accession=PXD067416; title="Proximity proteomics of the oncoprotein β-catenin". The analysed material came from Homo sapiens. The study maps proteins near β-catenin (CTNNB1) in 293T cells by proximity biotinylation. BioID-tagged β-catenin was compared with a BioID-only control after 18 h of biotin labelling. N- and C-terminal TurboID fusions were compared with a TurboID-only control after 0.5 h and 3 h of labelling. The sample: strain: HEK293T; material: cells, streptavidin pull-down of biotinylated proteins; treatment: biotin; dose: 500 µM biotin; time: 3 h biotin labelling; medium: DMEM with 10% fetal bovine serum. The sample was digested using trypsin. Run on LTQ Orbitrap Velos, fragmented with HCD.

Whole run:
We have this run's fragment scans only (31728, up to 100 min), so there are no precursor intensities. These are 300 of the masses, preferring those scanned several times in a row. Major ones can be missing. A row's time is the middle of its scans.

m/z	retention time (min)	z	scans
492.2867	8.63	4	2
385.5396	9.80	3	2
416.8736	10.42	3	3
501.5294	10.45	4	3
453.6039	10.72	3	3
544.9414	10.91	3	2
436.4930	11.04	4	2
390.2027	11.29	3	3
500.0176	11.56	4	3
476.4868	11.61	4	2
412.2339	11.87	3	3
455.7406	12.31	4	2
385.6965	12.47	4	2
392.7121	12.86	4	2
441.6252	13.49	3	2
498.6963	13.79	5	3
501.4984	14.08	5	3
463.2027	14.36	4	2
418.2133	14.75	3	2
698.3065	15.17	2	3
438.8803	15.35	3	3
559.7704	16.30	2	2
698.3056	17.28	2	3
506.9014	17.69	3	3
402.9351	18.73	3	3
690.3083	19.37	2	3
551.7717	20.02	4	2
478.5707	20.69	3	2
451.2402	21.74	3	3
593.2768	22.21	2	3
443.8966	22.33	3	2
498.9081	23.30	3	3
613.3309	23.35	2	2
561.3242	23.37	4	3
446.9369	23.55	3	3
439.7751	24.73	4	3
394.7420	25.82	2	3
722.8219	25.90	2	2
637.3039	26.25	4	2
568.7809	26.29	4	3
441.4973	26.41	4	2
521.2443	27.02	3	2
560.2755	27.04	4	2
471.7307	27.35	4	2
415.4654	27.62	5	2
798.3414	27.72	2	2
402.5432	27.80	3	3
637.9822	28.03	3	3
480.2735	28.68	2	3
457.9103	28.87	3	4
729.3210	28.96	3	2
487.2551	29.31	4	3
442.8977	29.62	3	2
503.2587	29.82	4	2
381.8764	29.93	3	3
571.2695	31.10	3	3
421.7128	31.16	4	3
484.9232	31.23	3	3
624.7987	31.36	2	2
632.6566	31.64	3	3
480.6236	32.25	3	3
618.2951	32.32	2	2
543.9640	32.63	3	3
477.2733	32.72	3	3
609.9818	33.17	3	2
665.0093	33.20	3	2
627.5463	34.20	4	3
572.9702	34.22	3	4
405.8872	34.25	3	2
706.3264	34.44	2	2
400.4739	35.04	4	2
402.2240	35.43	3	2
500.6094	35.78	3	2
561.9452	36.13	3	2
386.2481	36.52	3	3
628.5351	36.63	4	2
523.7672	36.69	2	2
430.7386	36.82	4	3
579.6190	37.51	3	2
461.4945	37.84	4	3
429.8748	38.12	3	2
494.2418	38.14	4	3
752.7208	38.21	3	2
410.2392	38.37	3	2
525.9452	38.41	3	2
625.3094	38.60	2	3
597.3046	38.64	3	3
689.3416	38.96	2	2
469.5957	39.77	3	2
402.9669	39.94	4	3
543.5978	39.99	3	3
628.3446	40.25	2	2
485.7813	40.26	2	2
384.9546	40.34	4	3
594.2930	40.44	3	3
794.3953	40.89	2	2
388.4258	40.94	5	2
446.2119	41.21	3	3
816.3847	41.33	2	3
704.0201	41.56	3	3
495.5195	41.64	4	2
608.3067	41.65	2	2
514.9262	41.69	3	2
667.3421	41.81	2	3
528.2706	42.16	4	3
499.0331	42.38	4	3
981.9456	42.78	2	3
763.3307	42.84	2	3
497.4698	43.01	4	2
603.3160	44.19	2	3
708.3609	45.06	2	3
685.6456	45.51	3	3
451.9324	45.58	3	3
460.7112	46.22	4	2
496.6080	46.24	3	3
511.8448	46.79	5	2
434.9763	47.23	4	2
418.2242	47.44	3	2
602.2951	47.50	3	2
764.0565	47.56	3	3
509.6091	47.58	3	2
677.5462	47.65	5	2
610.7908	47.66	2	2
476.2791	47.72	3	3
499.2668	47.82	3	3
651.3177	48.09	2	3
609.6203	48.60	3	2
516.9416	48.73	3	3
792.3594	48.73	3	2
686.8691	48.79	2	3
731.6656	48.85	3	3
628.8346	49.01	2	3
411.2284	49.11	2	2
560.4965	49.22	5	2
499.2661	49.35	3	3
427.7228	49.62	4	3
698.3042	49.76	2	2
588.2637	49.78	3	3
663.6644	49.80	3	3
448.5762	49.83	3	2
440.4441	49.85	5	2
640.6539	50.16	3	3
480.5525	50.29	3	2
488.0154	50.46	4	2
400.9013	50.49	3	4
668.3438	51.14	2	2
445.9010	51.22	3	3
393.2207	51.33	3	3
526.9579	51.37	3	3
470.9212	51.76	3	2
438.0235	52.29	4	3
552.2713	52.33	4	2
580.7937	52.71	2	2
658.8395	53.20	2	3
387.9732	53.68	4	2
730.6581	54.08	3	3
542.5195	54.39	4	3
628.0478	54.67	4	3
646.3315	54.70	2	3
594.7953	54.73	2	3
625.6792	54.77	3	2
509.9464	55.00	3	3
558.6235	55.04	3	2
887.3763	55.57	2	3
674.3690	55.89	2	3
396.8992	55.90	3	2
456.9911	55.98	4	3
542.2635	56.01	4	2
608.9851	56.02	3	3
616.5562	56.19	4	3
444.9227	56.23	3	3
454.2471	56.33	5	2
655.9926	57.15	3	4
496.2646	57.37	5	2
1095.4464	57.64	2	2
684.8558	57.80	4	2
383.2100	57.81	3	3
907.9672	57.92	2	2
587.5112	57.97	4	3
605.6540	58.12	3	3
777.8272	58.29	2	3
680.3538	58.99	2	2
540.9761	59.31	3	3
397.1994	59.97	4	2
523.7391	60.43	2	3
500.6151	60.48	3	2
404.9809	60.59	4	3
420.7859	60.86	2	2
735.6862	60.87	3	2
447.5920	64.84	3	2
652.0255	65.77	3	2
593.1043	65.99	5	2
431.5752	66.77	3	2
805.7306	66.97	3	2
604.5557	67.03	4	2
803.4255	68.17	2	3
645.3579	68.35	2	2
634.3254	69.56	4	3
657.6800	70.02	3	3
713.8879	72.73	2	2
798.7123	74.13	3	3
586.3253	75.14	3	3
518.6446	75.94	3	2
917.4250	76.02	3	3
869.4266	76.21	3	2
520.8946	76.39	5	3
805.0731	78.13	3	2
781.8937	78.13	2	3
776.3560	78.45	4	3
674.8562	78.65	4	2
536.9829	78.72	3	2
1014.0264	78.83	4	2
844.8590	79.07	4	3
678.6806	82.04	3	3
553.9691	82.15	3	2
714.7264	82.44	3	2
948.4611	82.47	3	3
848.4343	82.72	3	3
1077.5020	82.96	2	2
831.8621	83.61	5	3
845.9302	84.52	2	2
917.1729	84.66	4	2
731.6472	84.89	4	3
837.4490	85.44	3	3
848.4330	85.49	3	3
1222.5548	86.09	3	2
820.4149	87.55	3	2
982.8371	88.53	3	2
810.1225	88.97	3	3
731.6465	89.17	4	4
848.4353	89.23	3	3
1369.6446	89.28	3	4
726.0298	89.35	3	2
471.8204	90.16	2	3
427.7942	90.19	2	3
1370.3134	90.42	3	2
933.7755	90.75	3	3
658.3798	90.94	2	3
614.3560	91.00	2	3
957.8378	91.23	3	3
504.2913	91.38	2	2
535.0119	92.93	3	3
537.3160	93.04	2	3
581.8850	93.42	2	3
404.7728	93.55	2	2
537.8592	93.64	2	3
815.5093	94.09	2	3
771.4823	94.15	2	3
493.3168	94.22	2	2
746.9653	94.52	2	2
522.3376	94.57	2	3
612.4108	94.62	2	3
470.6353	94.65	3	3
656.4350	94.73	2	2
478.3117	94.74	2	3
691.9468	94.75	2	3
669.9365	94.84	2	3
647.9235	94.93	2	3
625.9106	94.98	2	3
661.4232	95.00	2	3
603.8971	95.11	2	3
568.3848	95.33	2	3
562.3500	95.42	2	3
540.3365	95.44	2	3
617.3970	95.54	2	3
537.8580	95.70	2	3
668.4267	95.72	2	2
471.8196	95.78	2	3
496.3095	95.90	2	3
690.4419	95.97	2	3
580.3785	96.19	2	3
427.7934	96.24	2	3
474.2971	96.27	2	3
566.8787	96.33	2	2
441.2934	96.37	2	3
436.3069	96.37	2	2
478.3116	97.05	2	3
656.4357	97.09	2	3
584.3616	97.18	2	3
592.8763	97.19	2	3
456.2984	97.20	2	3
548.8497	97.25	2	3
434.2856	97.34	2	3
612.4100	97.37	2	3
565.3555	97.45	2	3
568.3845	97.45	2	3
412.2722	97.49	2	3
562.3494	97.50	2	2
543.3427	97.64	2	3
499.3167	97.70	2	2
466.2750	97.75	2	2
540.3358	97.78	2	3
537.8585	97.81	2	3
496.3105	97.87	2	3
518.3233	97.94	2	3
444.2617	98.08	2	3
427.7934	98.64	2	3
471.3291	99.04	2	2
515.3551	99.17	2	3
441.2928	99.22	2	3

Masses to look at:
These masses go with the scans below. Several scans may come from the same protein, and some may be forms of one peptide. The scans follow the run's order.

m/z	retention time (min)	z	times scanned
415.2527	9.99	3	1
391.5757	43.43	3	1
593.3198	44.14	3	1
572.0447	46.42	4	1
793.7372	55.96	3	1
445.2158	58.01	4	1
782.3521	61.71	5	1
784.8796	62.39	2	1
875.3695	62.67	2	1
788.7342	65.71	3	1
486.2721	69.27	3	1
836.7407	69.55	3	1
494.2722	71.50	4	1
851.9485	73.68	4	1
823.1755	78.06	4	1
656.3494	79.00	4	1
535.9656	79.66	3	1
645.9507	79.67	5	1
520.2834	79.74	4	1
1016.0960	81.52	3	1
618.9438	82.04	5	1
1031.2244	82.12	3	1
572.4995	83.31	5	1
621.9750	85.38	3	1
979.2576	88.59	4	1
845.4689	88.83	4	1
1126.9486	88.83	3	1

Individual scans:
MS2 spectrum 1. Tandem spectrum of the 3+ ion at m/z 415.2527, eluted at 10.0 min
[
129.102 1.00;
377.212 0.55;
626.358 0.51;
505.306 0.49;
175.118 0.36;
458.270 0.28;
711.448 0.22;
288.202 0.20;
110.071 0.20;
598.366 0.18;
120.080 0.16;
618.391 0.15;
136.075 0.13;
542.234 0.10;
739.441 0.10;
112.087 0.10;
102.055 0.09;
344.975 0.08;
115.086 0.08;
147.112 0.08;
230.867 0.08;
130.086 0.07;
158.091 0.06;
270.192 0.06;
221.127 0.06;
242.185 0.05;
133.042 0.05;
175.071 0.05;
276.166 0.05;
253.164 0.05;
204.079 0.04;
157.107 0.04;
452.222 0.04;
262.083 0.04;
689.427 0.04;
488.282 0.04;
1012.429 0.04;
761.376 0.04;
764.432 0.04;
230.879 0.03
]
Fragment annotation: 175.12 = y1+; 276.17 = y2+; 377.21 = y3+; 505.31 = y4+; 618.39 = y5+; 689.43 = y6+; 270.19 = b2+; 458.27 = b4+; 626.36 = b6+; 739.44 = b7+; 157.11 = y1-H2O+; 158.09 = y1-NH3+; 488.28 = y4-NH3+; 221.13 = b4-NH3++; 598.37 = a6+; 711.45 = a7+; 242.19 = int LK; 112.09 = R-NH3 immonium
Candidate sequences:
1) LRTSPALKTTR | very high, 99%
Protein: Centrosomal protein of 170 kDa (CEP170, Q5SW79)

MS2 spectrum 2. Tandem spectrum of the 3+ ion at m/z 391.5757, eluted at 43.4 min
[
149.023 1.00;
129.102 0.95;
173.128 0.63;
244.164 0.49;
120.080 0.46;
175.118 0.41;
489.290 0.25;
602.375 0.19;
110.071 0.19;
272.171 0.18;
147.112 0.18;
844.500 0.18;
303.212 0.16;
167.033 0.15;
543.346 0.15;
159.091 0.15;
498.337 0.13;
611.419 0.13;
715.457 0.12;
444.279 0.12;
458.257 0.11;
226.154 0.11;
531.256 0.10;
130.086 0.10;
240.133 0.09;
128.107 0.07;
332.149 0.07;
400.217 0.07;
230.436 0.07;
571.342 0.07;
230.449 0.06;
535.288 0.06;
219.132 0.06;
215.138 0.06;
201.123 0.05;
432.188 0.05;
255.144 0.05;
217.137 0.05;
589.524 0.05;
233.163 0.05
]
Fragment annotation: 175.12 = y1+; 303.21 = y2+; 489.29 = y3+; 602.38 = y4+; 715.46 = y5+; 844.50 = y6+; 543.35 = y8++; 201.12 = b2+; 458.26 = b4+; 571.34 = b5+; 173.13 = a2+; 159.09 = W immonium
Candidate sequences:
1) SLKEILWKR | very high, 99%
Protein: Death-inducer obliterator 1 (DIDO1, Q9BTC0)

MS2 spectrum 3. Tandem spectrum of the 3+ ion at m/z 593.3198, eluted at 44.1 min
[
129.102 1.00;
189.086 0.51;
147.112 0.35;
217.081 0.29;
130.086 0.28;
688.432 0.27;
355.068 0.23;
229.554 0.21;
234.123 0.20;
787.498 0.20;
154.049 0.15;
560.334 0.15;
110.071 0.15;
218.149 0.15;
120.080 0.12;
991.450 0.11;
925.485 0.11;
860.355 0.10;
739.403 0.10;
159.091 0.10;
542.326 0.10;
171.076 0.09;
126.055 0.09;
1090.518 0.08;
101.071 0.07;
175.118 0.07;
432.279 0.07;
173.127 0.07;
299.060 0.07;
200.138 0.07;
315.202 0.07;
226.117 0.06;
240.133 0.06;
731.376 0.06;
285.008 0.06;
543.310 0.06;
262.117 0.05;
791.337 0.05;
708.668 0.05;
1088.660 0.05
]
Fragment annotation: 147.11 = y1+; 218.15 = y2+; 432.28 = y4+; 560.33 = y5+; 688.43 = y6+; 787.50 = y7+; 1088.66 = y10+; 217.08 = b2+; 791.34 = b7+; 991.45 = b9+; 1090.52 = b10+; 129.10 = y1-H2O+; 130.09 = y1-NH3+; 200.14 = y2-H2O+; 542.33 = y5-H2O+; 543.31 = y5-NH3+; 860.36 = b8-H2O+; 189.09 = a2+; 101.07 = Q immonium
Candidate sequences:
1) SETDKETSLVKQTLAK | very high, 99%
Protein: Centrosomal protein of 170 kDa (CEP170, Q5SW79)

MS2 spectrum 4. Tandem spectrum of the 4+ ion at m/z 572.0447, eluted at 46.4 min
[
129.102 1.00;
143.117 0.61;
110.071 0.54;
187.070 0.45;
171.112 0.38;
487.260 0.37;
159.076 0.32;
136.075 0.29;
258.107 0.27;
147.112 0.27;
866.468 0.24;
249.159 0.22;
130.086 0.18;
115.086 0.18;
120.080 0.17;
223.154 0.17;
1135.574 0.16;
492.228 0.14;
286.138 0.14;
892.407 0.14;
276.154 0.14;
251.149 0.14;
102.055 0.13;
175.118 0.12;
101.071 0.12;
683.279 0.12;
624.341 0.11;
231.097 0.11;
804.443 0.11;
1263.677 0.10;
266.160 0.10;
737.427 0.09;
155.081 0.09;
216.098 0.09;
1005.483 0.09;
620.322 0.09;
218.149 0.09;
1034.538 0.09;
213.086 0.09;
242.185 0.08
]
Fragment annotation: 147.11 = y1+; 276.15 = y2+; 492.23 = y4+; 620.32 = y5+; 804.44 = y7+; 1034.54 = y9+; 1135.57 = y10+; 1263.68 = y11+; 171.11 = b2+; 286.14 = b3+; 129.10 = y1-H2O+; 130.09 = y1-NH3+; 143.12 = a2+; 258.11 = int ADA; 101.07 = Q immonium; 102.06 = E immonium; 110.07 = H immonium
Candidate sequences:
1) VADAATEVQHKTTEALKSEEK | very high, 99%
Protein: Centrosomal protein of 170 kDa (CEP170, Q5SW79)

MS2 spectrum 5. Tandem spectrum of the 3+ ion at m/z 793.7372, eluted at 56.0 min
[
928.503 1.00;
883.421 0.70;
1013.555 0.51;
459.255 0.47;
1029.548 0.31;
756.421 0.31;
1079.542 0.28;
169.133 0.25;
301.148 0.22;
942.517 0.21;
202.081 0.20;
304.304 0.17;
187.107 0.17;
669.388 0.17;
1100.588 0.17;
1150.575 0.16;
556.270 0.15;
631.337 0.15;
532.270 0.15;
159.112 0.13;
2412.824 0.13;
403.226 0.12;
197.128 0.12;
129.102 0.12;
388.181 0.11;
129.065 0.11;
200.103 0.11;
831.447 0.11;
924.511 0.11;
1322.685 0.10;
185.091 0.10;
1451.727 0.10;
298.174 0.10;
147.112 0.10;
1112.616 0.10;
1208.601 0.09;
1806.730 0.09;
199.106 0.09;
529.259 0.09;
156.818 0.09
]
Fragment annotation: 147.11 = y1+; 403.23 = y3+; 532.27 = y4+; 631.34 = y5+; 831.45 = y7+; 928.50 = y8+; 1029.55 = y9+; 1100.59 = y10+; 202.08 = b2+; 301.15 = b3+; 883.42 = b8+; 1079.54 = b10+; 1150.58 = b11+; 129.10 = y1-H2O+; 129.07 = int AG; 159.11 = int SV-CO; 169.13 = int PV-CO; 185.09 = int PS; 187.11 = int SV; 197.13 = int PV; 199.11 = int TP; 200.10 = int AGA; 298.17 = int PSL
Candidate sequences:
1) NSVERPAEPVAGAATPSLVEQQK isolated at M+1 | moderate, 80%
2) anything else | very low, 20%
Protein: Death-inducer obliterator 1 (DIDO1, Q9BTC0), if the peptide is right

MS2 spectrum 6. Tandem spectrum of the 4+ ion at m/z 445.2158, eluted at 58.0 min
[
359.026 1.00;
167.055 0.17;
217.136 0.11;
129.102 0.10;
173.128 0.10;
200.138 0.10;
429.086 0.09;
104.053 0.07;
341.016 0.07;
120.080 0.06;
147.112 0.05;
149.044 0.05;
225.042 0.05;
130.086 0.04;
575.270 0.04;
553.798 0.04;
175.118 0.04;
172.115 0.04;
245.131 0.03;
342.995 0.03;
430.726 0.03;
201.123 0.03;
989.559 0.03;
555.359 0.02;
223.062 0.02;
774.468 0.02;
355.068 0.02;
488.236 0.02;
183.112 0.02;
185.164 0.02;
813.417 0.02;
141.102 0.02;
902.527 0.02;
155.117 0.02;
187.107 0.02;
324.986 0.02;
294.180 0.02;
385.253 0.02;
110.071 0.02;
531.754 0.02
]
Fragment annotation: 147.11 = y1+; 129.10 = y1-H2O+; 130.09 = y1-NH3+
Candidate sequences:
1) SGWGELSASTEWKDPK | low, 60%
2) anything else | low, 40%
Protein: Trinucleotide repeat-containing gene 6B protein (TNRC6B, Q9UPQ9), if the peptide is right

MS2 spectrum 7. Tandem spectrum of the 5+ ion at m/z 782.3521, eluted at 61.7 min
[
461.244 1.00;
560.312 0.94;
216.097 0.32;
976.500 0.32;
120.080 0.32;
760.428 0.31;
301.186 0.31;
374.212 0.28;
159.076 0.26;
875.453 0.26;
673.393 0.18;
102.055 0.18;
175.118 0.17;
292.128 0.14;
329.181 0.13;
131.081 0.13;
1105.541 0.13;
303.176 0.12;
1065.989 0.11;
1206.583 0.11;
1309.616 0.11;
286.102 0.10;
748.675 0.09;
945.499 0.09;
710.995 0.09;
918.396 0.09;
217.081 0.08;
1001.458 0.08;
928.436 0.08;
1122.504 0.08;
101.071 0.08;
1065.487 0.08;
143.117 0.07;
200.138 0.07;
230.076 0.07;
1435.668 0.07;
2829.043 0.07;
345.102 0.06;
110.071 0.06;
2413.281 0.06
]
Fragment annotation: 175.12 = y1+; 303.18 = y2+; 374.21 = y3+; 461.24 = y4+; 560.31 = y5+; 673.39 = y6+; 760.43 = y7+; 875.45 = y8+; 976.50 = y9+; 1105.54 = y10+; 1206.58 = y11+; 1435.67 = y13+; 159.08 = b2+; 216.10 = b3+; 329.18 = b4+; 1309.62 = b13+; 1065.49 = b22++; 1122.50 = b23++; 748.68 = b23+++; 131.08 = a2+; 301.19 = a4+; 217.08 = int DT; 230.08 = int DN; 345.10 = int DND; 101.07 = Q immonium; 102.06 = E immonium; 110.07 = H immonium; 120.08 = F immonium; 1065.99 = b22++ isotope
Candidate sequences:
1) TGGIGDSRPPSFHPHAGGGSQENLDNDTETDSLVSAQR isolated at M+1 | very low, 25%
2) TGGIGDSRPPSFHPHAGGGSQ[+0.9840]ENLDNDTETDSLVSAQR | very low, 5%
3) anything else | moderate, 70%
Protein: Segment polarity protein dishevelled homolog DVL-3 (DVL3, Q92997), if the peptide is right

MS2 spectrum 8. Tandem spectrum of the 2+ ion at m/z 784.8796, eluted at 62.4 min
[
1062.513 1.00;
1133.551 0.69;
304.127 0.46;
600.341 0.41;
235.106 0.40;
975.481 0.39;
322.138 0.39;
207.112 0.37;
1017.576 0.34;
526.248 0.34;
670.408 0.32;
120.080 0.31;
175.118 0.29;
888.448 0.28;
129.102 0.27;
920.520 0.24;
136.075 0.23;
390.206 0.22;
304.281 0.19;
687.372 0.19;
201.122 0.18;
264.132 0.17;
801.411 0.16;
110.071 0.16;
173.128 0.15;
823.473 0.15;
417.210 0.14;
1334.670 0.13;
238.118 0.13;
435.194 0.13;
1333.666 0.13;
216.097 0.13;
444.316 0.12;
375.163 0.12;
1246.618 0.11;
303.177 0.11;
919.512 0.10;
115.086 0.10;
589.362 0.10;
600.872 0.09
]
Fragment annotation: 175.12 = y1+; 303.18 = y2+; 390.21 = y3+; 600.34 = y5+; 687.37 = y6+; 801.41 = y7+; 888.45 = y8+; 975.48 = y9+; 1062.51 = y10+; 1133.55 = y11+; 1246.62 = y12+; 1333.67 = y13+; 235.11 = b2+; 322.14 = b3+; 304.13 = b3-H2O+; 417.21 = b4-H2O+; 207.11 = a2+; 173.13 = int SL-CO; 201.12 = int SL; 216.10 = int SQ; 120.08 = F immonium; 1334.67 = y13+ isotope
Candidate sequences:
1) SFSLASSSNSPISQR isolated at M+1 | high, 90%
Protein: Oxysterol-binding protein-related protein 11 (OSBPL11, Q9BXB4)

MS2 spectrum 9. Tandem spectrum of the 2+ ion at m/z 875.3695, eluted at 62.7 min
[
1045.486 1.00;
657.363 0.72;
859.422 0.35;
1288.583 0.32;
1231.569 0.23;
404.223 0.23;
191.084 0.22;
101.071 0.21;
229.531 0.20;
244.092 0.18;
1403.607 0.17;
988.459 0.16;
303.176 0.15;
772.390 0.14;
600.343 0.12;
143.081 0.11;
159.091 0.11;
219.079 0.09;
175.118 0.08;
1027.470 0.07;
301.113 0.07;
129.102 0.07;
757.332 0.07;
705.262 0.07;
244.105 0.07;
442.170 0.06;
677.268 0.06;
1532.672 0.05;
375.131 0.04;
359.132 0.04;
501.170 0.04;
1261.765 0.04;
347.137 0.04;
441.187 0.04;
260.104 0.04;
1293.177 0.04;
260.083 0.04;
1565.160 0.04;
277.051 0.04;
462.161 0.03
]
Fragment annotation: 175.12 = y1+; 303.18 = y3+; 404.22 = y4+; 600.34 = y6+; 657.36 = y7+; 772.39 = y8+; 859.42 = y9+; 988.46 = y10+; 1045.49 = y11+; 1231.57 = y12+; 1288.58 = y13+; 1403.61 = y14+; 219.08 = b2+; 347.14 = b3+; 462.16 = b4+; 705.26 = b6+; 1027.47 = y11-H2O+; 757.33 = y15-H2O++; 501.17 = b5-H2O+; 191.08 = a2+; 677.27 = a6+; 244.09 = int QD; 244.11 = int GW; 260.08 = int SDG; 260.10 = int MQ; 301.11 = int QDG; 359.13 = int DGW; 375.13 = int MQD; 101.07 = Q immonium; 159.09 = W immonium
Candidate sequences:
1) SMQDGWGESDGPVTGAR | high, 90%
Protein: Trinucleotide repeat-containing gene 6B protein (TNRC6B, Q9UPQ9)

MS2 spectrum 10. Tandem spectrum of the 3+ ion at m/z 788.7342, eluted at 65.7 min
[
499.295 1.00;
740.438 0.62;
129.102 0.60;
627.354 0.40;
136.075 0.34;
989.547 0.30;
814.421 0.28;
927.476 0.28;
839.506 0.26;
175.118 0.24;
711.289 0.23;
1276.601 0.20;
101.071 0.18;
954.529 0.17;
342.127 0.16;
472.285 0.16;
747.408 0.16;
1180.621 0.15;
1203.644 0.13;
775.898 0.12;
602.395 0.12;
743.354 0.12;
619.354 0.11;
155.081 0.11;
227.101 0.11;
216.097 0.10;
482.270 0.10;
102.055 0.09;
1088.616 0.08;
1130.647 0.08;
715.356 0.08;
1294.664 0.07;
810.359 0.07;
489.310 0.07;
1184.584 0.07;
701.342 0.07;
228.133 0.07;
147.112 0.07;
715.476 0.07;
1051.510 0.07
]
Fragment annotation: 175.12 = y1+; 472.29 = y4+; 619.35 = y5+; 747.41 = y6+; 989.55 = y9+; 1088.62 = y10+; 1203.64 = y11+; 743.35 = b6+; 927.48 = b8+; 1276.60 = b11+; 228.13 = y4-NH3++; 715.36 = a6+; 101.07 = Q immonium
Candidate sequences:
1) NRVQNMALYADVGGKQFPVTR | high, 90%
Protein: Translocon-associated protein subunit delta (SSR4, P51571)

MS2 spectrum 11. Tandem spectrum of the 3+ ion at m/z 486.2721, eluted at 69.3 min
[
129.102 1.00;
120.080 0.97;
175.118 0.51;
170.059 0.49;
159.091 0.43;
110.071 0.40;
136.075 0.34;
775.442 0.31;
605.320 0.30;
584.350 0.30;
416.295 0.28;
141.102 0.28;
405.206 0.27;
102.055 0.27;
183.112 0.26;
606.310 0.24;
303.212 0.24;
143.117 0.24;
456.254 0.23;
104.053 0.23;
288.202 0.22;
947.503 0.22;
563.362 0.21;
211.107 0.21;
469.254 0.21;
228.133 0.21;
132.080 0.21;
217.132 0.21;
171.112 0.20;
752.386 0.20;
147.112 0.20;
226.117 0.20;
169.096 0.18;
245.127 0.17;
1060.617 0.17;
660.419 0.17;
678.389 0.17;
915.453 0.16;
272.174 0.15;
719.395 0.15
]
Fragment annotation: 175.12 = y1+; 469.25 = y3+; 606.31 = y4+; 719.40 = y5+; 947.50 = y7+; 171.11 = b2+; 143.12 = a2+; 110.07 = H immonium; 120.08 = F immonium
Candidate sequences:
1) VANPKDIIHFFR | very high, 99%
Protein: Double-strand break repair protein MRE11 (MRE11, P49959)
Probable second peptide in the scan: RGIEKPPFELPDFIKR [z=4] - 303.21 = y2+; 416.30 = y3+; 456.25 = b4+; 563.36 = y4+; 584.35 = b5+; 678.39 = y5+; 775.44 = y6+

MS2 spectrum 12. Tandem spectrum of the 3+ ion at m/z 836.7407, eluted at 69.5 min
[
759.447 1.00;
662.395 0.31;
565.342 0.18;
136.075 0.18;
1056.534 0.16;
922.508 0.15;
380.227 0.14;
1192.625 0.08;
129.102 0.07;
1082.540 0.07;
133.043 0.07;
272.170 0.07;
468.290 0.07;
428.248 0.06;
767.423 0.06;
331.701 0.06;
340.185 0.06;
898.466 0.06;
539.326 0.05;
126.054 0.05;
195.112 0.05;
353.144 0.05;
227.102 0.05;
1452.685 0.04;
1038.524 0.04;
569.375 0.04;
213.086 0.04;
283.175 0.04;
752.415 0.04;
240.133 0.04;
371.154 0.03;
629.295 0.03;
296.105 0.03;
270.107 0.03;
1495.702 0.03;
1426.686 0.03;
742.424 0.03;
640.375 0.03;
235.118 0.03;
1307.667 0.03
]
Fragment annotation: 539.33 = y5+; 640.38 = y6+; 1192.63 = y12+; 1307.67 = y13+; 1426.69 = y14-H2O+; 240.13 = b3-H2O+
Candidate sequences:
1) GSISSGLEFVSHN[+0.9840]PPSEAATPPVAR | low, 45%
2) GSISSGLEFVSHNPPSEAATPPVAR isolated at M+1 | very low, 5%
3) anything else | low, 50%
Protein: Ataxin-2 (ATXN2, Q99700), if the peptide is right

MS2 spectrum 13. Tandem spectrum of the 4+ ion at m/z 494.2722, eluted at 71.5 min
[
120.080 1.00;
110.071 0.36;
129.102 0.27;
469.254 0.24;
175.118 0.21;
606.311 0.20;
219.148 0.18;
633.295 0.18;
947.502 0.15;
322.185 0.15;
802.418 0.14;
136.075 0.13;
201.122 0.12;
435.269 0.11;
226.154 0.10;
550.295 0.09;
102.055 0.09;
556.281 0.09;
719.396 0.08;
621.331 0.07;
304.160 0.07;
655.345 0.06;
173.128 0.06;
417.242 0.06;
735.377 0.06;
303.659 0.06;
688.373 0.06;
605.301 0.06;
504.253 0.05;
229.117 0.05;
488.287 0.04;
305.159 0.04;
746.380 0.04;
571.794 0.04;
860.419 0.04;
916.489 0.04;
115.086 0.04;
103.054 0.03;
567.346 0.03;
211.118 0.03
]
Against scan 11, this peptide measures about 517.27 Da heavier. Recurring here: that scan's y1+, y3+, y4+, y5+ and y7+. Shifted by that mass: scan 11's b2+ to 688.37 (b6+ here).
Fragment annotation: 175.12 = y1+; 322.19 = y2+; 469.25 = y3+; 606.31 = y4+; 303.66 = y4++; 719.40 = y5+; 947.50 = y7+; 688.37 = b6+; 802.42 = b7+; 571.79 = b10++; 305.16 = y2-NH3+; 219.15 = a2+; 201.12 = int DI-CO; 226.15 = int PK; 229.12 = int DI; 567.35 = int PKDII; 110.07 = H immonium; 120.08 = F immonium
Candidate sequences:
1) FVDRVANPKDIIHFFR | very high, 99%
Protein: Double-strand break repair protein MRE11 (MRE11, P49959)
Probable second peptide in the scan: ARFEELNADLFR [z=3] - 435.27 = y3+; 504.25 = b4+; 550.30 = y4+; 621.33 = y5+; 633.30 = b5+; 735.38 = y6+; 746.38 = b6+; 860.42 = b7+

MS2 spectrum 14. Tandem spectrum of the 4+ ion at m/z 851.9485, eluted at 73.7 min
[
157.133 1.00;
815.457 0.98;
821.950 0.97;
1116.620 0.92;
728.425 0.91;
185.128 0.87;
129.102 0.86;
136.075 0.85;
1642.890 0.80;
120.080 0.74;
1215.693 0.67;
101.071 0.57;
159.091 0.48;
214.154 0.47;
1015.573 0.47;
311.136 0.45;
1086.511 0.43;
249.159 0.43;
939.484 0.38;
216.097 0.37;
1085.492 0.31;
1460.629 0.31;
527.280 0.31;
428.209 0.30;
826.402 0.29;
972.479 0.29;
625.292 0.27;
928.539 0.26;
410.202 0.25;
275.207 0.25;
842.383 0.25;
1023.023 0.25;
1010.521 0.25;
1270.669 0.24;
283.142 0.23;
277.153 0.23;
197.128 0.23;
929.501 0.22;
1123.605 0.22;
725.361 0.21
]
Fragment annotation: 275.21 = y2+; 728.43 = y7+; 815.46 = y8+; 928.54 = y9+; 1015.57 = y10+; 1116.62 = y11+; 1215.69 = y12+; 1642.89 = y17+; 821.95 = y17++; 929.50 = y19++; 185.13 = b2+; 1010.52 = b9+; 1123.61 = b10+; 1270.67 = b11+; 129.10 = y1-H2O+; 157.13 = a2+; 216.10 = int SQ; 249.16 = int YI-CO; 277.15 = int YI; 283.14 = int QPG; 311.14 = int FY; 428.21 = int PGSSV; 527.28 = int PGSSVV; 101.07 = Q immonium; 120.08 = F immonium; 136.08 = Y immonium
Candidate sequences:
1) IAPTKNEQQLFYISQPGSSVVTSLSPGEAVKK isolated at M+1 | high, 85%
2) anything else | very low, 15%
Protein: Double-strand break repair protein MRE11 (MRE11, P49959)

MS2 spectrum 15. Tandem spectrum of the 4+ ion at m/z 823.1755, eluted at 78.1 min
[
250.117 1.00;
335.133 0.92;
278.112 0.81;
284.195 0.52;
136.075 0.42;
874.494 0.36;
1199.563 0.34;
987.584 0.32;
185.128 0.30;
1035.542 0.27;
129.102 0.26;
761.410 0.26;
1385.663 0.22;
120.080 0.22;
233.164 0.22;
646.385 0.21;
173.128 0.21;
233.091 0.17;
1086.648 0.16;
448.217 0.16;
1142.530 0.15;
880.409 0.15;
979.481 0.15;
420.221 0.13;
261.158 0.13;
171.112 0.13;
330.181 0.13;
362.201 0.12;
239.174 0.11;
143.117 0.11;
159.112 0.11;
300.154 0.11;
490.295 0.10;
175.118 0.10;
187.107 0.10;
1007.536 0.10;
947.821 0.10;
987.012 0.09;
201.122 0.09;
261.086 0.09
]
Fragment annotation: 362.20 = y4+; 490.30 = y5+; 646.39 = y7+; 761.41 = y8+; 874.49 = y9+; 987.58 = y10+; 1086.65 = y11+; 1007.54 = y19++; 947.82 = y27+++; 278.11 = b2+; 335.13 = b3+; 448.22 = b4+; 129.10 = y1-H2O+; 261.09 = b2-NH3+; 250.12 = a2+; 420.22 = a4+; 143.12 = int GI-CO; 171.11 = int GI; 185.13 = int LA; 284.20 = int GIL; 300.15 = int LAD; 136.08 = Y immonium
Candidate sequences:
1) NYGILADATEQVGQHKDAYQVILDGVKGGTK isolated at M+1 | high, 85%
2) anything else | very low, 15%
Protein: Apoptosis inhibitor 5 (API5, Q9BZZ5)

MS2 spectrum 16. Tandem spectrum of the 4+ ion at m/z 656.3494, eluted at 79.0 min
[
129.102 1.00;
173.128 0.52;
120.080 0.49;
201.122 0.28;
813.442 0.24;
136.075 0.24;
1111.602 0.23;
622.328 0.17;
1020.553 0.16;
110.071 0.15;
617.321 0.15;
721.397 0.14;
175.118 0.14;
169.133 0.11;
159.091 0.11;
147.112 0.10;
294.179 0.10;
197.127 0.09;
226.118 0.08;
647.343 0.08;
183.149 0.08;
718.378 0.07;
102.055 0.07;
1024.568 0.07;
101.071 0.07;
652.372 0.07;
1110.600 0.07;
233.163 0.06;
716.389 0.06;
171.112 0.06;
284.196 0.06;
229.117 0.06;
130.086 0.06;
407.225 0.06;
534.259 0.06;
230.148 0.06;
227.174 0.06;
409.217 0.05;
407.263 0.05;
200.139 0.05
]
Fragment annotation: 175.12 = y1+; 409.22 = y3+; 622.33 = y5+; 721.40 = y6+; 1020.55 = y9+; 230.15 = b2+; 102.06 = E immonium; 110.07 = H immonium; 120.08 = F immonium; 136.08 = Y immonium
Candidate sequences:
1) TKYDNLHLEDLFIGNKVNVFSR | high, 90%
Protein: Nucleoside diphosphate kinase homolog 7 (NME7, Q9Y5B8)

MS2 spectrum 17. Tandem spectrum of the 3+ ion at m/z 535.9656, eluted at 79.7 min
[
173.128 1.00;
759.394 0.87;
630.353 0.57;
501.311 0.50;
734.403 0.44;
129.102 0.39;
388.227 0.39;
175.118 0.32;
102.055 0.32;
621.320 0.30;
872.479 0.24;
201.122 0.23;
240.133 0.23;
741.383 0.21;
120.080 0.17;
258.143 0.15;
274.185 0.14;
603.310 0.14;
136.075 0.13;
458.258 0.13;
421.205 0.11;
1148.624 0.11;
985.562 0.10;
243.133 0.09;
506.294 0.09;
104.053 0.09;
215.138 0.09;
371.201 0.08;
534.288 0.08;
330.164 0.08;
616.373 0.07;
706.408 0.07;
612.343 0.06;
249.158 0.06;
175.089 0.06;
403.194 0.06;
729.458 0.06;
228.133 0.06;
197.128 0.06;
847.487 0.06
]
Fragment annotation: 175.12 = y1+; 274.19 = y2+; 388.23 = y3+; 501.31 = y4+; 630.35 = y5+; 759.39 = y6+; 872.48 = y7+; 985.56 = y8+; 1148.62 = y9+; 201.12 = b2+; 330.16 = b3+; 458.26 = b4+; 621.32 = b5+; 734.40 = b6+; 847.49 = b7+; 371.20 = y3-NH3+; 612.34 = y5-H2O+; 741.38 = y6-H2O+; 603.31 = b5-H2O+; 173.13 = a2+; 706.41 = a6+; 215.14 = int LE-CO; 228.13 = int LN; 240.13 = int EK-H2O; 243.13 = int LE; 258.14 = int EK; 403.19 = int EKY-H2O; 421.21 = int EKY; 534.29 = int LEKY; 102.06 = E immonium; 136.08 = Y immonium
Candidate sequences:
1) SLEKYIIEELNVR | very high, 99%
Protein: Isoleucine--tRNA ligase, cytoplasmic (IARS1, P41252)

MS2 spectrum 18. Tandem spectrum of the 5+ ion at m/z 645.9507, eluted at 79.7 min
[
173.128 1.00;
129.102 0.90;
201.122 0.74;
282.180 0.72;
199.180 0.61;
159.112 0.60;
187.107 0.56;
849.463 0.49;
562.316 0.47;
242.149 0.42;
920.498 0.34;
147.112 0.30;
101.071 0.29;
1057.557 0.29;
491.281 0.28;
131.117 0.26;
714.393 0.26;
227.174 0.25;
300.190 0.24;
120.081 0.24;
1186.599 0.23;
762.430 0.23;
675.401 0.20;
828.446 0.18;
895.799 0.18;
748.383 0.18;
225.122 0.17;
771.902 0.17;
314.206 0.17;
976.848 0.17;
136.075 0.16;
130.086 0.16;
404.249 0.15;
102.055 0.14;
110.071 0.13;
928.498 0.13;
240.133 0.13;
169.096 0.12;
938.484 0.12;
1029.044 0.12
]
Fragment annotation: 147.11 = y1+; 159.11 = y3++; 404.25 = y4+; 491.28 = y5+; 562.32 = y6+; 675.40 = y7+; 762.43 = y8+; 849.46 = y9+; 920.50 = y10+; 1057.56 = y11+; 1186.60 = y12+; 714.39 = y14++; 771.90 = y15++; 828.45 = y16++; 928.50 = y18++; 895.80 = y26+++; 938.48 = y27+++; 187.11 = b2+; 300.19 = b3+; 129.10 = y1-H2O+; 130.09 = y1-NH3+; 169.10 = b2-H2O+; 282.18 = b3-H2O+; 173.13 = int SL-CO; 199.18 = int LL-CO; 201.12 = int SL; 227.17 = int LL; 242.15 = int LQ; 314.21 = int SLL; 101.07 = Q immonium; 102.06 = E immonium; 110.07 = H immonium
Candidate sequences:
1) VSLLQGDLSEKEASLLDLKEHASSLASSGLK | very high, 99%
Protein: ELKS/Rab6-interacting/CAST family member 1 (ERC1, Q8IUD2)

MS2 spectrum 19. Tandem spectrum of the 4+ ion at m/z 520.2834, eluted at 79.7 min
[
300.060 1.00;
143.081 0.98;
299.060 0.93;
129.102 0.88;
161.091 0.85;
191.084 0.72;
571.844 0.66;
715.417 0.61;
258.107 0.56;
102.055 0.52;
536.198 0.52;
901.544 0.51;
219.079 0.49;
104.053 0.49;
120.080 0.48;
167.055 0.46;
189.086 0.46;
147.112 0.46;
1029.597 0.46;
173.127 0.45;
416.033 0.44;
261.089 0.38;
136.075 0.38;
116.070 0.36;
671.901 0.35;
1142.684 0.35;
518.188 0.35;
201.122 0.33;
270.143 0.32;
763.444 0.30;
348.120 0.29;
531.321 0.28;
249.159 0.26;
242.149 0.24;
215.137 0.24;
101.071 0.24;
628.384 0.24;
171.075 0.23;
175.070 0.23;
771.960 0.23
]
Fragment annotation: 147.11 = y1+; 531.32 = y4+; 901.54 = y7+; 1029.60 = y8+; 1142.68 = y9+; 571.84 = y9++; 628.38 = y10++; 671.90 = y11++; 715.42 = y12++; 771.96 = y13++; 189.09 = b2+; 536.20 = b5+; 129.10 = y1-H2O+; 763.44 = y13-NH3++; 171.08 = b2-H2O+; 258.11 = b3-H2O+; 518.19 = b5-H2O+; 161.09 = a2+; 173.13 = int IS-CO; 175.07 = int SS; 191.08 = int SM-CO; 201.12 = int IS; 219.08 = int SM; 242.15 = int LQ; 261.09 = int ME; 348.12 = int SME; 101.07 = Q immonium; 102.06 = E immonium; 104.05 = M immonium
Candidate sequences:
1) TSSMEISSILQELKRVEK | very high, 99%
Protein: Centrosomal protein of 170 kDa (CEP170, Q5SW79) (or a close relative)

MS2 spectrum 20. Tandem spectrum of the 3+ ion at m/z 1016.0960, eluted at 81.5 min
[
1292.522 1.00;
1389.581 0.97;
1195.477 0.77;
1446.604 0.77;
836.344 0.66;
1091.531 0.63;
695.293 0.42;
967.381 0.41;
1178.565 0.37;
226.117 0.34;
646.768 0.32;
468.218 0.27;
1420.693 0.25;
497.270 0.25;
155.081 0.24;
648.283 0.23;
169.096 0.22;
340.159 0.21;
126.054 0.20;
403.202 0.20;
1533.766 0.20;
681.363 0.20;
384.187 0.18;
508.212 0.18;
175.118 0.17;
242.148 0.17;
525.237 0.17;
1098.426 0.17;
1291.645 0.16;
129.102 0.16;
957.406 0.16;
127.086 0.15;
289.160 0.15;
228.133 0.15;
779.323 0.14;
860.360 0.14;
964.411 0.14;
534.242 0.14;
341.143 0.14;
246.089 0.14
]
Fragment annotation: 175.12 = y1+; 289.16 = y2+; 403.20 = y3+; 534.24 = y4+; 648.28 = y5+; 779.32 = y6+; 836.34 = y7+; 967.38 = y8+; 1098.43 = y9+; 1195.48 = y10+; 1292.52 = y11+; 646.77 = y11++; 1389.58 = y12+; 695.29 = y12++; 1446.60 = y13+; 957.41 = y18++; 242.15 = b3+; 964.41 = b10+; 860.36 = b9-NH3+; 127.09 = int GP-CO; 155.08 = int GP; 169.10 = int PA; 226.12 = int PAG; 228.13 = int IN; 246.09 = int NM; 340.16 = int PAGN; 468.22 = int PAGNQ; 525.24 = int PAGNQG
Candidate sequences:
1) GAINMGDAFSPAPAGNQGPPPMMGMNMNNR isolated at M+1 | moderate, 75%
2) GAIN[+0.9840]MGDAFSPAPAGNQGPPPMMGMNMNNR | very low, 5%
3) anything else | very low, 20%
Protein: Paraspeckle component 1 (PSPC1, Q8WXF1)

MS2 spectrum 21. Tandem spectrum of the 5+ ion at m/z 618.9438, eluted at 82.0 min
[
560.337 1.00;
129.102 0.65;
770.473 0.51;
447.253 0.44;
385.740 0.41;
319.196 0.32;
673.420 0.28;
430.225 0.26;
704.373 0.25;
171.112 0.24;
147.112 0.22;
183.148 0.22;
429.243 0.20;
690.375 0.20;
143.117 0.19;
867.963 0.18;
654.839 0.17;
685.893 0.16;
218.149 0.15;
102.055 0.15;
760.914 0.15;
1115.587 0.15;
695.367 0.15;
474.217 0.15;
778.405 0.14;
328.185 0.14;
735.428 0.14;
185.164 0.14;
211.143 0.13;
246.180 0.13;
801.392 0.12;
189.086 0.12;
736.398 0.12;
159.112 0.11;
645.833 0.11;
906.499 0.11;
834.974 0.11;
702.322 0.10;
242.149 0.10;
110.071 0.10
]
Fragment annotation: 147.11 = y1+; 218.15 = y2+; 319.20 = y3+; 447.25 = y4+; 560.34 = y5+; 673.42 = y6+; 770.47 = y7+; 385.74 = y7++; 1115.59 = y10+; 736.40 = y13++; 171.11 = b2+; 778.41 = b7+; 906.50 = b8+; 654.84 = b12++; 704.37 = b13++; 760.91 = b14++; 867.96 = b16++; 129.10 = y1-H2O+; 429.24 = y4-H2O+; 430.23 = y4-NH3+; 645.83 = b12-H2O++; 695.37 = b13-H2O++; 143.12 = a2+; 183.15 = int PL-CO; 211.14 = int PL; 242.15 = int IQ; 328.19 = int LVD; 474.22 = int KDTE; 102.06 = E immonium; 110.07 = H immonium
Candidate sequences:
1) VAIEHLDKISDSVLVDIKDTEPLIQTAK | very high, 99%
Protein: T-complex protein 1 subunit epsilon (CCT5, P48643)

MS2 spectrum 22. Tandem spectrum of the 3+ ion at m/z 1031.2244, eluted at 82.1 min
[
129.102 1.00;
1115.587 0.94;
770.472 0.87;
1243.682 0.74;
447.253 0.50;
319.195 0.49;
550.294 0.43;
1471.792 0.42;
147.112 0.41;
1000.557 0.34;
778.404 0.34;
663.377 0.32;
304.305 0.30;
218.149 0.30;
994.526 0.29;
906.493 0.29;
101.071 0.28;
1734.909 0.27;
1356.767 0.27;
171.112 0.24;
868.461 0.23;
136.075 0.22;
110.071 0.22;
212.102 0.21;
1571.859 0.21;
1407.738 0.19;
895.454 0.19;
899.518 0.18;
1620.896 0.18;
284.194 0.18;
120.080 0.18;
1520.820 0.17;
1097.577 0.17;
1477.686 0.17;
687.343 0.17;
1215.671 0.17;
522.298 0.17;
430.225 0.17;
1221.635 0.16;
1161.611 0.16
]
Fragment annotation: 147.11 = y1+; 218.15 = y2+; 319.20 = y3+; 447.25 = y4+; 770.47 = y7+; 899.52 = y8+; 1000.56 = y9+; 1115.59 = y10+; 1243.68 = y11+; 1356.77 = y12+; 1471.79 = y13+; 171.11 = b2+; 284.19 = b3+; 550.29 = b5+; 663.38 = b6+; 778.40 = b7+; 906.49 = b8+; 1221.64 = b11+; 1407.74 = b13+; 1520.82 = b14+; 1734.91 = b16+; 129.10 = y1-H2O+; 430.23 = y4-NH3+; 1097.58 = y10-H2O+; 522.30 = a5+; 101.07 = Q immonium; 110.07 = H immonium
Candidate sequences:
1) VAIEHLDKISDSVLVDIKDTEPLIQTAK isolated at M+1 | moderate, 75%
2) anything else | very low, 25%
Protein: T-complex protein 1 subunit epsilon (CCT5, P48643), if the peptide is right

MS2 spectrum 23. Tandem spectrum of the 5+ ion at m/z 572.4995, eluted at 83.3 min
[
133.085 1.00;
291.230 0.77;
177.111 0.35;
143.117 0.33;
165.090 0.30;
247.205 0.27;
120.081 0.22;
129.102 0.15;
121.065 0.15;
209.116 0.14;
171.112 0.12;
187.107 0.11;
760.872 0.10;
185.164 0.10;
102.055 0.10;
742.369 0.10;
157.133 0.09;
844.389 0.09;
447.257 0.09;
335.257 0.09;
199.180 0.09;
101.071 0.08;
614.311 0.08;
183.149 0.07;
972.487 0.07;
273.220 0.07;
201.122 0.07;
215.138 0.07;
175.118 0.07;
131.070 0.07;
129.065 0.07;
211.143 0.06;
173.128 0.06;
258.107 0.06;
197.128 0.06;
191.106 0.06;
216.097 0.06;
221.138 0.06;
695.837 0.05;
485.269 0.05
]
Fragment annotation: 175.12 = y1+; 844.39 = y7+; 972.49 = y8+; 695.84 = y12++; 171.11 = b2+; 143.12 = a2+; 101.07 = Q immonium; 102.06 = E immonium; 120.08 = F immonium
Candidate sequences:
1) AVPEKSTAPLLDVFSSMLKDTTSQHR | low, 60%
2) anything else | low, 40%
Protein: Death-inducer obliterator 1 (DIDO1, Q9BTC0), if the peptide is right

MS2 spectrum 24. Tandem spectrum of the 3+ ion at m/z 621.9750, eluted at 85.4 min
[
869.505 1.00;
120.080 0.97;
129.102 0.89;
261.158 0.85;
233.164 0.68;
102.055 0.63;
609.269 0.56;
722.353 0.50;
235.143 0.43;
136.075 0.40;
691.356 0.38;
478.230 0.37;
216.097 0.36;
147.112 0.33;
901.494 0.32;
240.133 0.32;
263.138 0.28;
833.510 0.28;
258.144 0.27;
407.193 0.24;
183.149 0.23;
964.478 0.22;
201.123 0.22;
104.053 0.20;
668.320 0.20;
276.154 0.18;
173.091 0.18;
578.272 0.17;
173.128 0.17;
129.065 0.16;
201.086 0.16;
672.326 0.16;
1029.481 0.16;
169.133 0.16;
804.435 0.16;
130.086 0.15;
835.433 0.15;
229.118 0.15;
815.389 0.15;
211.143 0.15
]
Fragment annotation: 147.11 = y1+; 276.15 = y2+; 407.19 = y3+; 478.23 = y4+; 609.27 = y5+; 722.35 = y6+; 835.43 = y7+; 964.48 = y8+; 216.10 = b2+; 672.33 = b6+; 1029.48 = b9+; 129.10 = y1-H2O+; 130.09 = y1-NH3+; 258.14 = y2-H2O+; 102.06 = E immonium; 104.05 = M immonium
Candidate sequences:
1) TNAEKQVEELLMAMEK | very high, 99%
Protein: ELKS/Rab6-interacting/CAST family member 1 (ERC1, Q8IUD2)

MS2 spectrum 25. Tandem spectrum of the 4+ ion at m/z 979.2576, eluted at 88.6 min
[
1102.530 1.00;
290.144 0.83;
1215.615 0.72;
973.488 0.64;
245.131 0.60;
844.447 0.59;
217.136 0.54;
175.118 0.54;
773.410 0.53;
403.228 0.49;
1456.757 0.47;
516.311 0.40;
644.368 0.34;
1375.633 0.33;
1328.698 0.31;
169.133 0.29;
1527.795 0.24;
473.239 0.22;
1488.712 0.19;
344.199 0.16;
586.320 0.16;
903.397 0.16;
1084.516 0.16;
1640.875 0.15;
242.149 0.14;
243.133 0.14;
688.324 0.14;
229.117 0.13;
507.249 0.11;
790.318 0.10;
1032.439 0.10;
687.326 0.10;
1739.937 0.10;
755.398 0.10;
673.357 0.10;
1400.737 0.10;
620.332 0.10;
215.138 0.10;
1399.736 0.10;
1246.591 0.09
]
Fragment annotation: 175.12 = y1+; 290.14 = y2+; 403.23 = y3+; 516.31 = y4+; 644.37 = y5+; 773.41 = y6+; 844.45 = y7+; 973.49 = y8+; 1102.53 = y9+; 1215.62 = y10+; 1328.70 = y11+; 1399.74 = y12+; 1456.76 = y13+; 1527.80 = y14+; 1640.88 = y15+; 1739.94 = y16+; 245.13 = b2+; 344.20 = b3+; 473.24 = b4+; 586.32 = b5+; 673.36 = b6+; 1246.59 = b11+; 1375.63 = b12+; 688.32 = b12++; 1488.71 = b13+; 755.40 = y6-H2O+; 1084.52 = y9-H2O+; 217.14 = a2+; 215.14 = int EL-CO; 229.12 = int VE; 242.15 = int QL; 243.13 = int EL; 1400.74 = y12+ isotope
Candidate sequences:
1) LMVELSKSQDDEIGDGTTGVVVLAGALLEEAEQLLDR | very high, 99%
Protein: T-complex protein 1 subunit epsilon (CCT5, P48643)

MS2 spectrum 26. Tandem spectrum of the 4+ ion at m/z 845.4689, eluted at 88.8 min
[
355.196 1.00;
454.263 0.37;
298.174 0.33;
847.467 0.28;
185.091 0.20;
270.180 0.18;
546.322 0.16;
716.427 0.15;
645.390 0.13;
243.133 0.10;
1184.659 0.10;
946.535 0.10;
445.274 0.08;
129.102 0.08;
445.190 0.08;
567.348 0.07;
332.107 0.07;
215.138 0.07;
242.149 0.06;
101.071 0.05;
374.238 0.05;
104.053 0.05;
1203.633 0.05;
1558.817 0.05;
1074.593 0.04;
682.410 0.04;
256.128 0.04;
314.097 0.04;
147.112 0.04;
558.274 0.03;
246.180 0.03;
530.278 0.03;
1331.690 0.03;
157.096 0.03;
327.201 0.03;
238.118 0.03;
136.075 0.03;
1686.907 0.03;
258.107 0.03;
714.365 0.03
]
Fragment annotation: 147.11 = y1+; 246.18 = y2+; 374.24 = y3+; 445.27 = y4+; 546.32 = y5+; 645.39 = y6+; 716.43 = y7+; 847.47 = y8+; 946.54 = y9+; 1074.59 = y10+; 1203.63 = y11+; 1331.69 = y12+; 1558.82 = y14+; 1686.91 = y15+; 1184.66 = y22++; 185.09 = b2+; 298.17 = b3+; 355.20 = b4+; 454.26 = b5+; 567.35 = b6+; 129.10 = y1-H2O+; 157.10 = a2+; 270.18 = a3+; 327.20 = a4+; 215.14 = int TL; 238.12 = int PSA-H2O; 242.15 = int LQ; 243.13 = int LE; 256.13 = int PSA; 258.11 = int QE; 314.10 = int ESD-H2O; 332.11 = int ESD; 445.19 = int LESD; 101.07 = Q immonium; 104.05 = M immonium
Candidate sequences:
1) [+42.0106]-AALGVLESDLPSAVTLLKNLQEQVMAVTAQVK | very high, 99%
Protein: Neuroguidin (NGDN, Q8NEJ9)

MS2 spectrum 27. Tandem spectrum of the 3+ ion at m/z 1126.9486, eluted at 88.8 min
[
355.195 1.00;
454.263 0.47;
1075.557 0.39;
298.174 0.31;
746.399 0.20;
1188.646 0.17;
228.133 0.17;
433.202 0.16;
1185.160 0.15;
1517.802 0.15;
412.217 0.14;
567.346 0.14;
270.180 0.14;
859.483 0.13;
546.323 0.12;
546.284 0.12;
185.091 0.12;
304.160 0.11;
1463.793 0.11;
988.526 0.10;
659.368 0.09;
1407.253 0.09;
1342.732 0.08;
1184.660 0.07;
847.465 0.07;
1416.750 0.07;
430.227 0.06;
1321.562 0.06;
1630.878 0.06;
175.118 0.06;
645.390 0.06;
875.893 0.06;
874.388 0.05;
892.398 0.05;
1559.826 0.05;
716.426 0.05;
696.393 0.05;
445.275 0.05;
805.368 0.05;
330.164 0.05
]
Same neutral mass as scan 26, at another charge and at about the same time. Recurring here: that scan's b5+, b6+, y4+, y5+, y6+, y7+, y8+ and y22++.
Fragment annotation: 445.28 = y4+; 546.32 = y5+; 645.39 = y6+; 716.43 = y7+; 847.47 = y8+; 1184.66 = y22++; 185.09 = b2+; 298.17 = b3+; 355.20 = b4+; 454.26 = b5+; 567.35 = b6+; 696.39 = b7+; 270.18 = a3+; 330.16 = int LES; 1185.16 = y22++ isotope
Candidate sequences:
1) [+42.0106]-AALGVLESDLPSAVTLLKNLQEQVMAVTAQVK | high, 90%
Protein: Neuroguidin (NGDN, Q8NEJ9)
Probable second peptide in the scan: VQTTPDYSPQEAFTNAITDLISELSLLEER [z=3] - 175.12 = y1+; 228.13 = b2+; 304.16 = y2+; 430.23 = b4+; 433.20 = y3+; 546.28 = y4+; 659.37 = y5+; 746.40 = y6+; 805.37 = b7+; 859.48 = y7+; 892.40 = b8+; 988.53 = y8+; 1075.56 = y9+; 1188.65 = y10+; 1416.75 = y12+; 1517.80 = y13+; 1630.88 = y14+

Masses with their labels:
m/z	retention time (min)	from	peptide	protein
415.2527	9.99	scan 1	LRTSPALKTTR	CEP170
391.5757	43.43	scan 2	SLKEILWKR	DIDO1
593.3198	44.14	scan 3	SETDKETSLVKQTLAK	CEP170
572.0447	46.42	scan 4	VADAATEVQHKTTEALKSEEK	CEP170
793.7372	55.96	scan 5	NSVERPAEPVAGAATPSLVEQQK isolated at M+1 (uncertain)	DIDO1, if the peptide is right
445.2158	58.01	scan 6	SGWGELSASTEWKDPK (uncertain)	TNRC6B, if the peptide is right
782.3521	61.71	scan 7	TGGIGDSRPPSFHPHAGGGSQENLDNDTETDSLVSAQR isolated at M+1 (only a guess)	DVL3, if the peptide is right
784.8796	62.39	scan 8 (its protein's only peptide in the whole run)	SFSLASSSNSPISQR isolated at M+1	OSBPL11 (rests on one peptide)
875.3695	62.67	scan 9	SMQDGWGESDGPVTGAR	TNRC6B
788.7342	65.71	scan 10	NRVQNMALYADVGGKQFPVTR	SSR4
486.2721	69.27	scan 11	VANPKDIIHFFR	MRE11
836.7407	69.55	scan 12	GSISSGLEFVSHN[+0.9840]PPSEAATPPVAR (only a guess)	ATXN2, if the peptide is right
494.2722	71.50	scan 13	FVDRVANPKDIIHFFR	MRE11
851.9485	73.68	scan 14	IAPTKNEQQLFYISQPGSSVVTSLSPGEAVKK isolated at M+1	MRE11
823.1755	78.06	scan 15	NYGILADATEQVGQHKDAYQVILDGVKGGTK isolated at M+1	API5
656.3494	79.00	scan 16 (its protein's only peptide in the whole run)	TKYDNLHLEDLFIGNKVNVFSR	NME7 (rests on one peptide)
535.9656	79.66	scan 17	SLEKYIIEELNVR	IARS1
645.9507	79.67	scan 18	VSLLQGDLSEKEASLLDLKEHASSLASSGLK	ERC1
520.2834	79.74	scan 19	TSSMEISSILQELKRVEK	CEP170 (or a close relative)
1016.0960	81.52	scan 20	GAINMGDAFSPAPAGNQGPPPMMGMNMNNR isolated at M+1 (modification uncertain)	PSPC1
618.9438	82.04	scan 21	VAIEHLDKISDSVLVDIKDTEPLIQTAK	CCT5
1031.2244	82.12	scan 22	VAIEHLDKISDSVLVDIKDTEPLIQTAK isolated at M+1 (uncertain)	CCT5, if the peptide is right
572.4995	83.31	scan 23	AVPEKSTAPLLDVFSSMLKDTTSQHR (uncertain)	DIDO1, if the peptide is right
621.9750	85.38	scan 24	TNAEKQVEELLMAMEK	ERC1
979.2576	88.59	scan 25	LMVELSKSQDDEIGDGTTGVVVLAGALLEEAEQLLDR	CCT5
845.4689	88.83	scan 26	[+42.0106]-AALGVLESDLPSAVTLLKNLQEQVMAVTAQVK	NGDN
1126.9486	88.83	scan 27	[+42.0106]-AALGVLESDLPSAVTLLKNLQEQVMAVTAQVK	NGDN

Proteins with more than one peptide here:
- Scans 1, 3, 4 and 19: 4 peptides of Centrosomal protein of 170 kDa (CEP170, Q5SW79). These scans cover residues 143-163, 732-747, 1257-1267 and 1468-1485 of its 1584 residues. 1 of the peptides could also come from a close relative.
- Scans 11, 13 and 14: 3 peptides of Double-strand break repair protein MRE11 (MRE11, P49959). These scans cover residues 251-282 and 385-400 of its 708 residues.
- Scans 18 and 24: 2 peptides of ELKS/Rab6-interacting/CAST family member 1 (ERC1, Q8IUD2). These scans cover residues 661-691 and 868-883 of its 1116 residues.
- Scans 21 and 25: 2 peptides of T-complex protein 1 subunit epsilon (CCT5, P48643). These scans cover residues 90-126 and 143-170 of its 541 residues. Scan 22 may belong here too.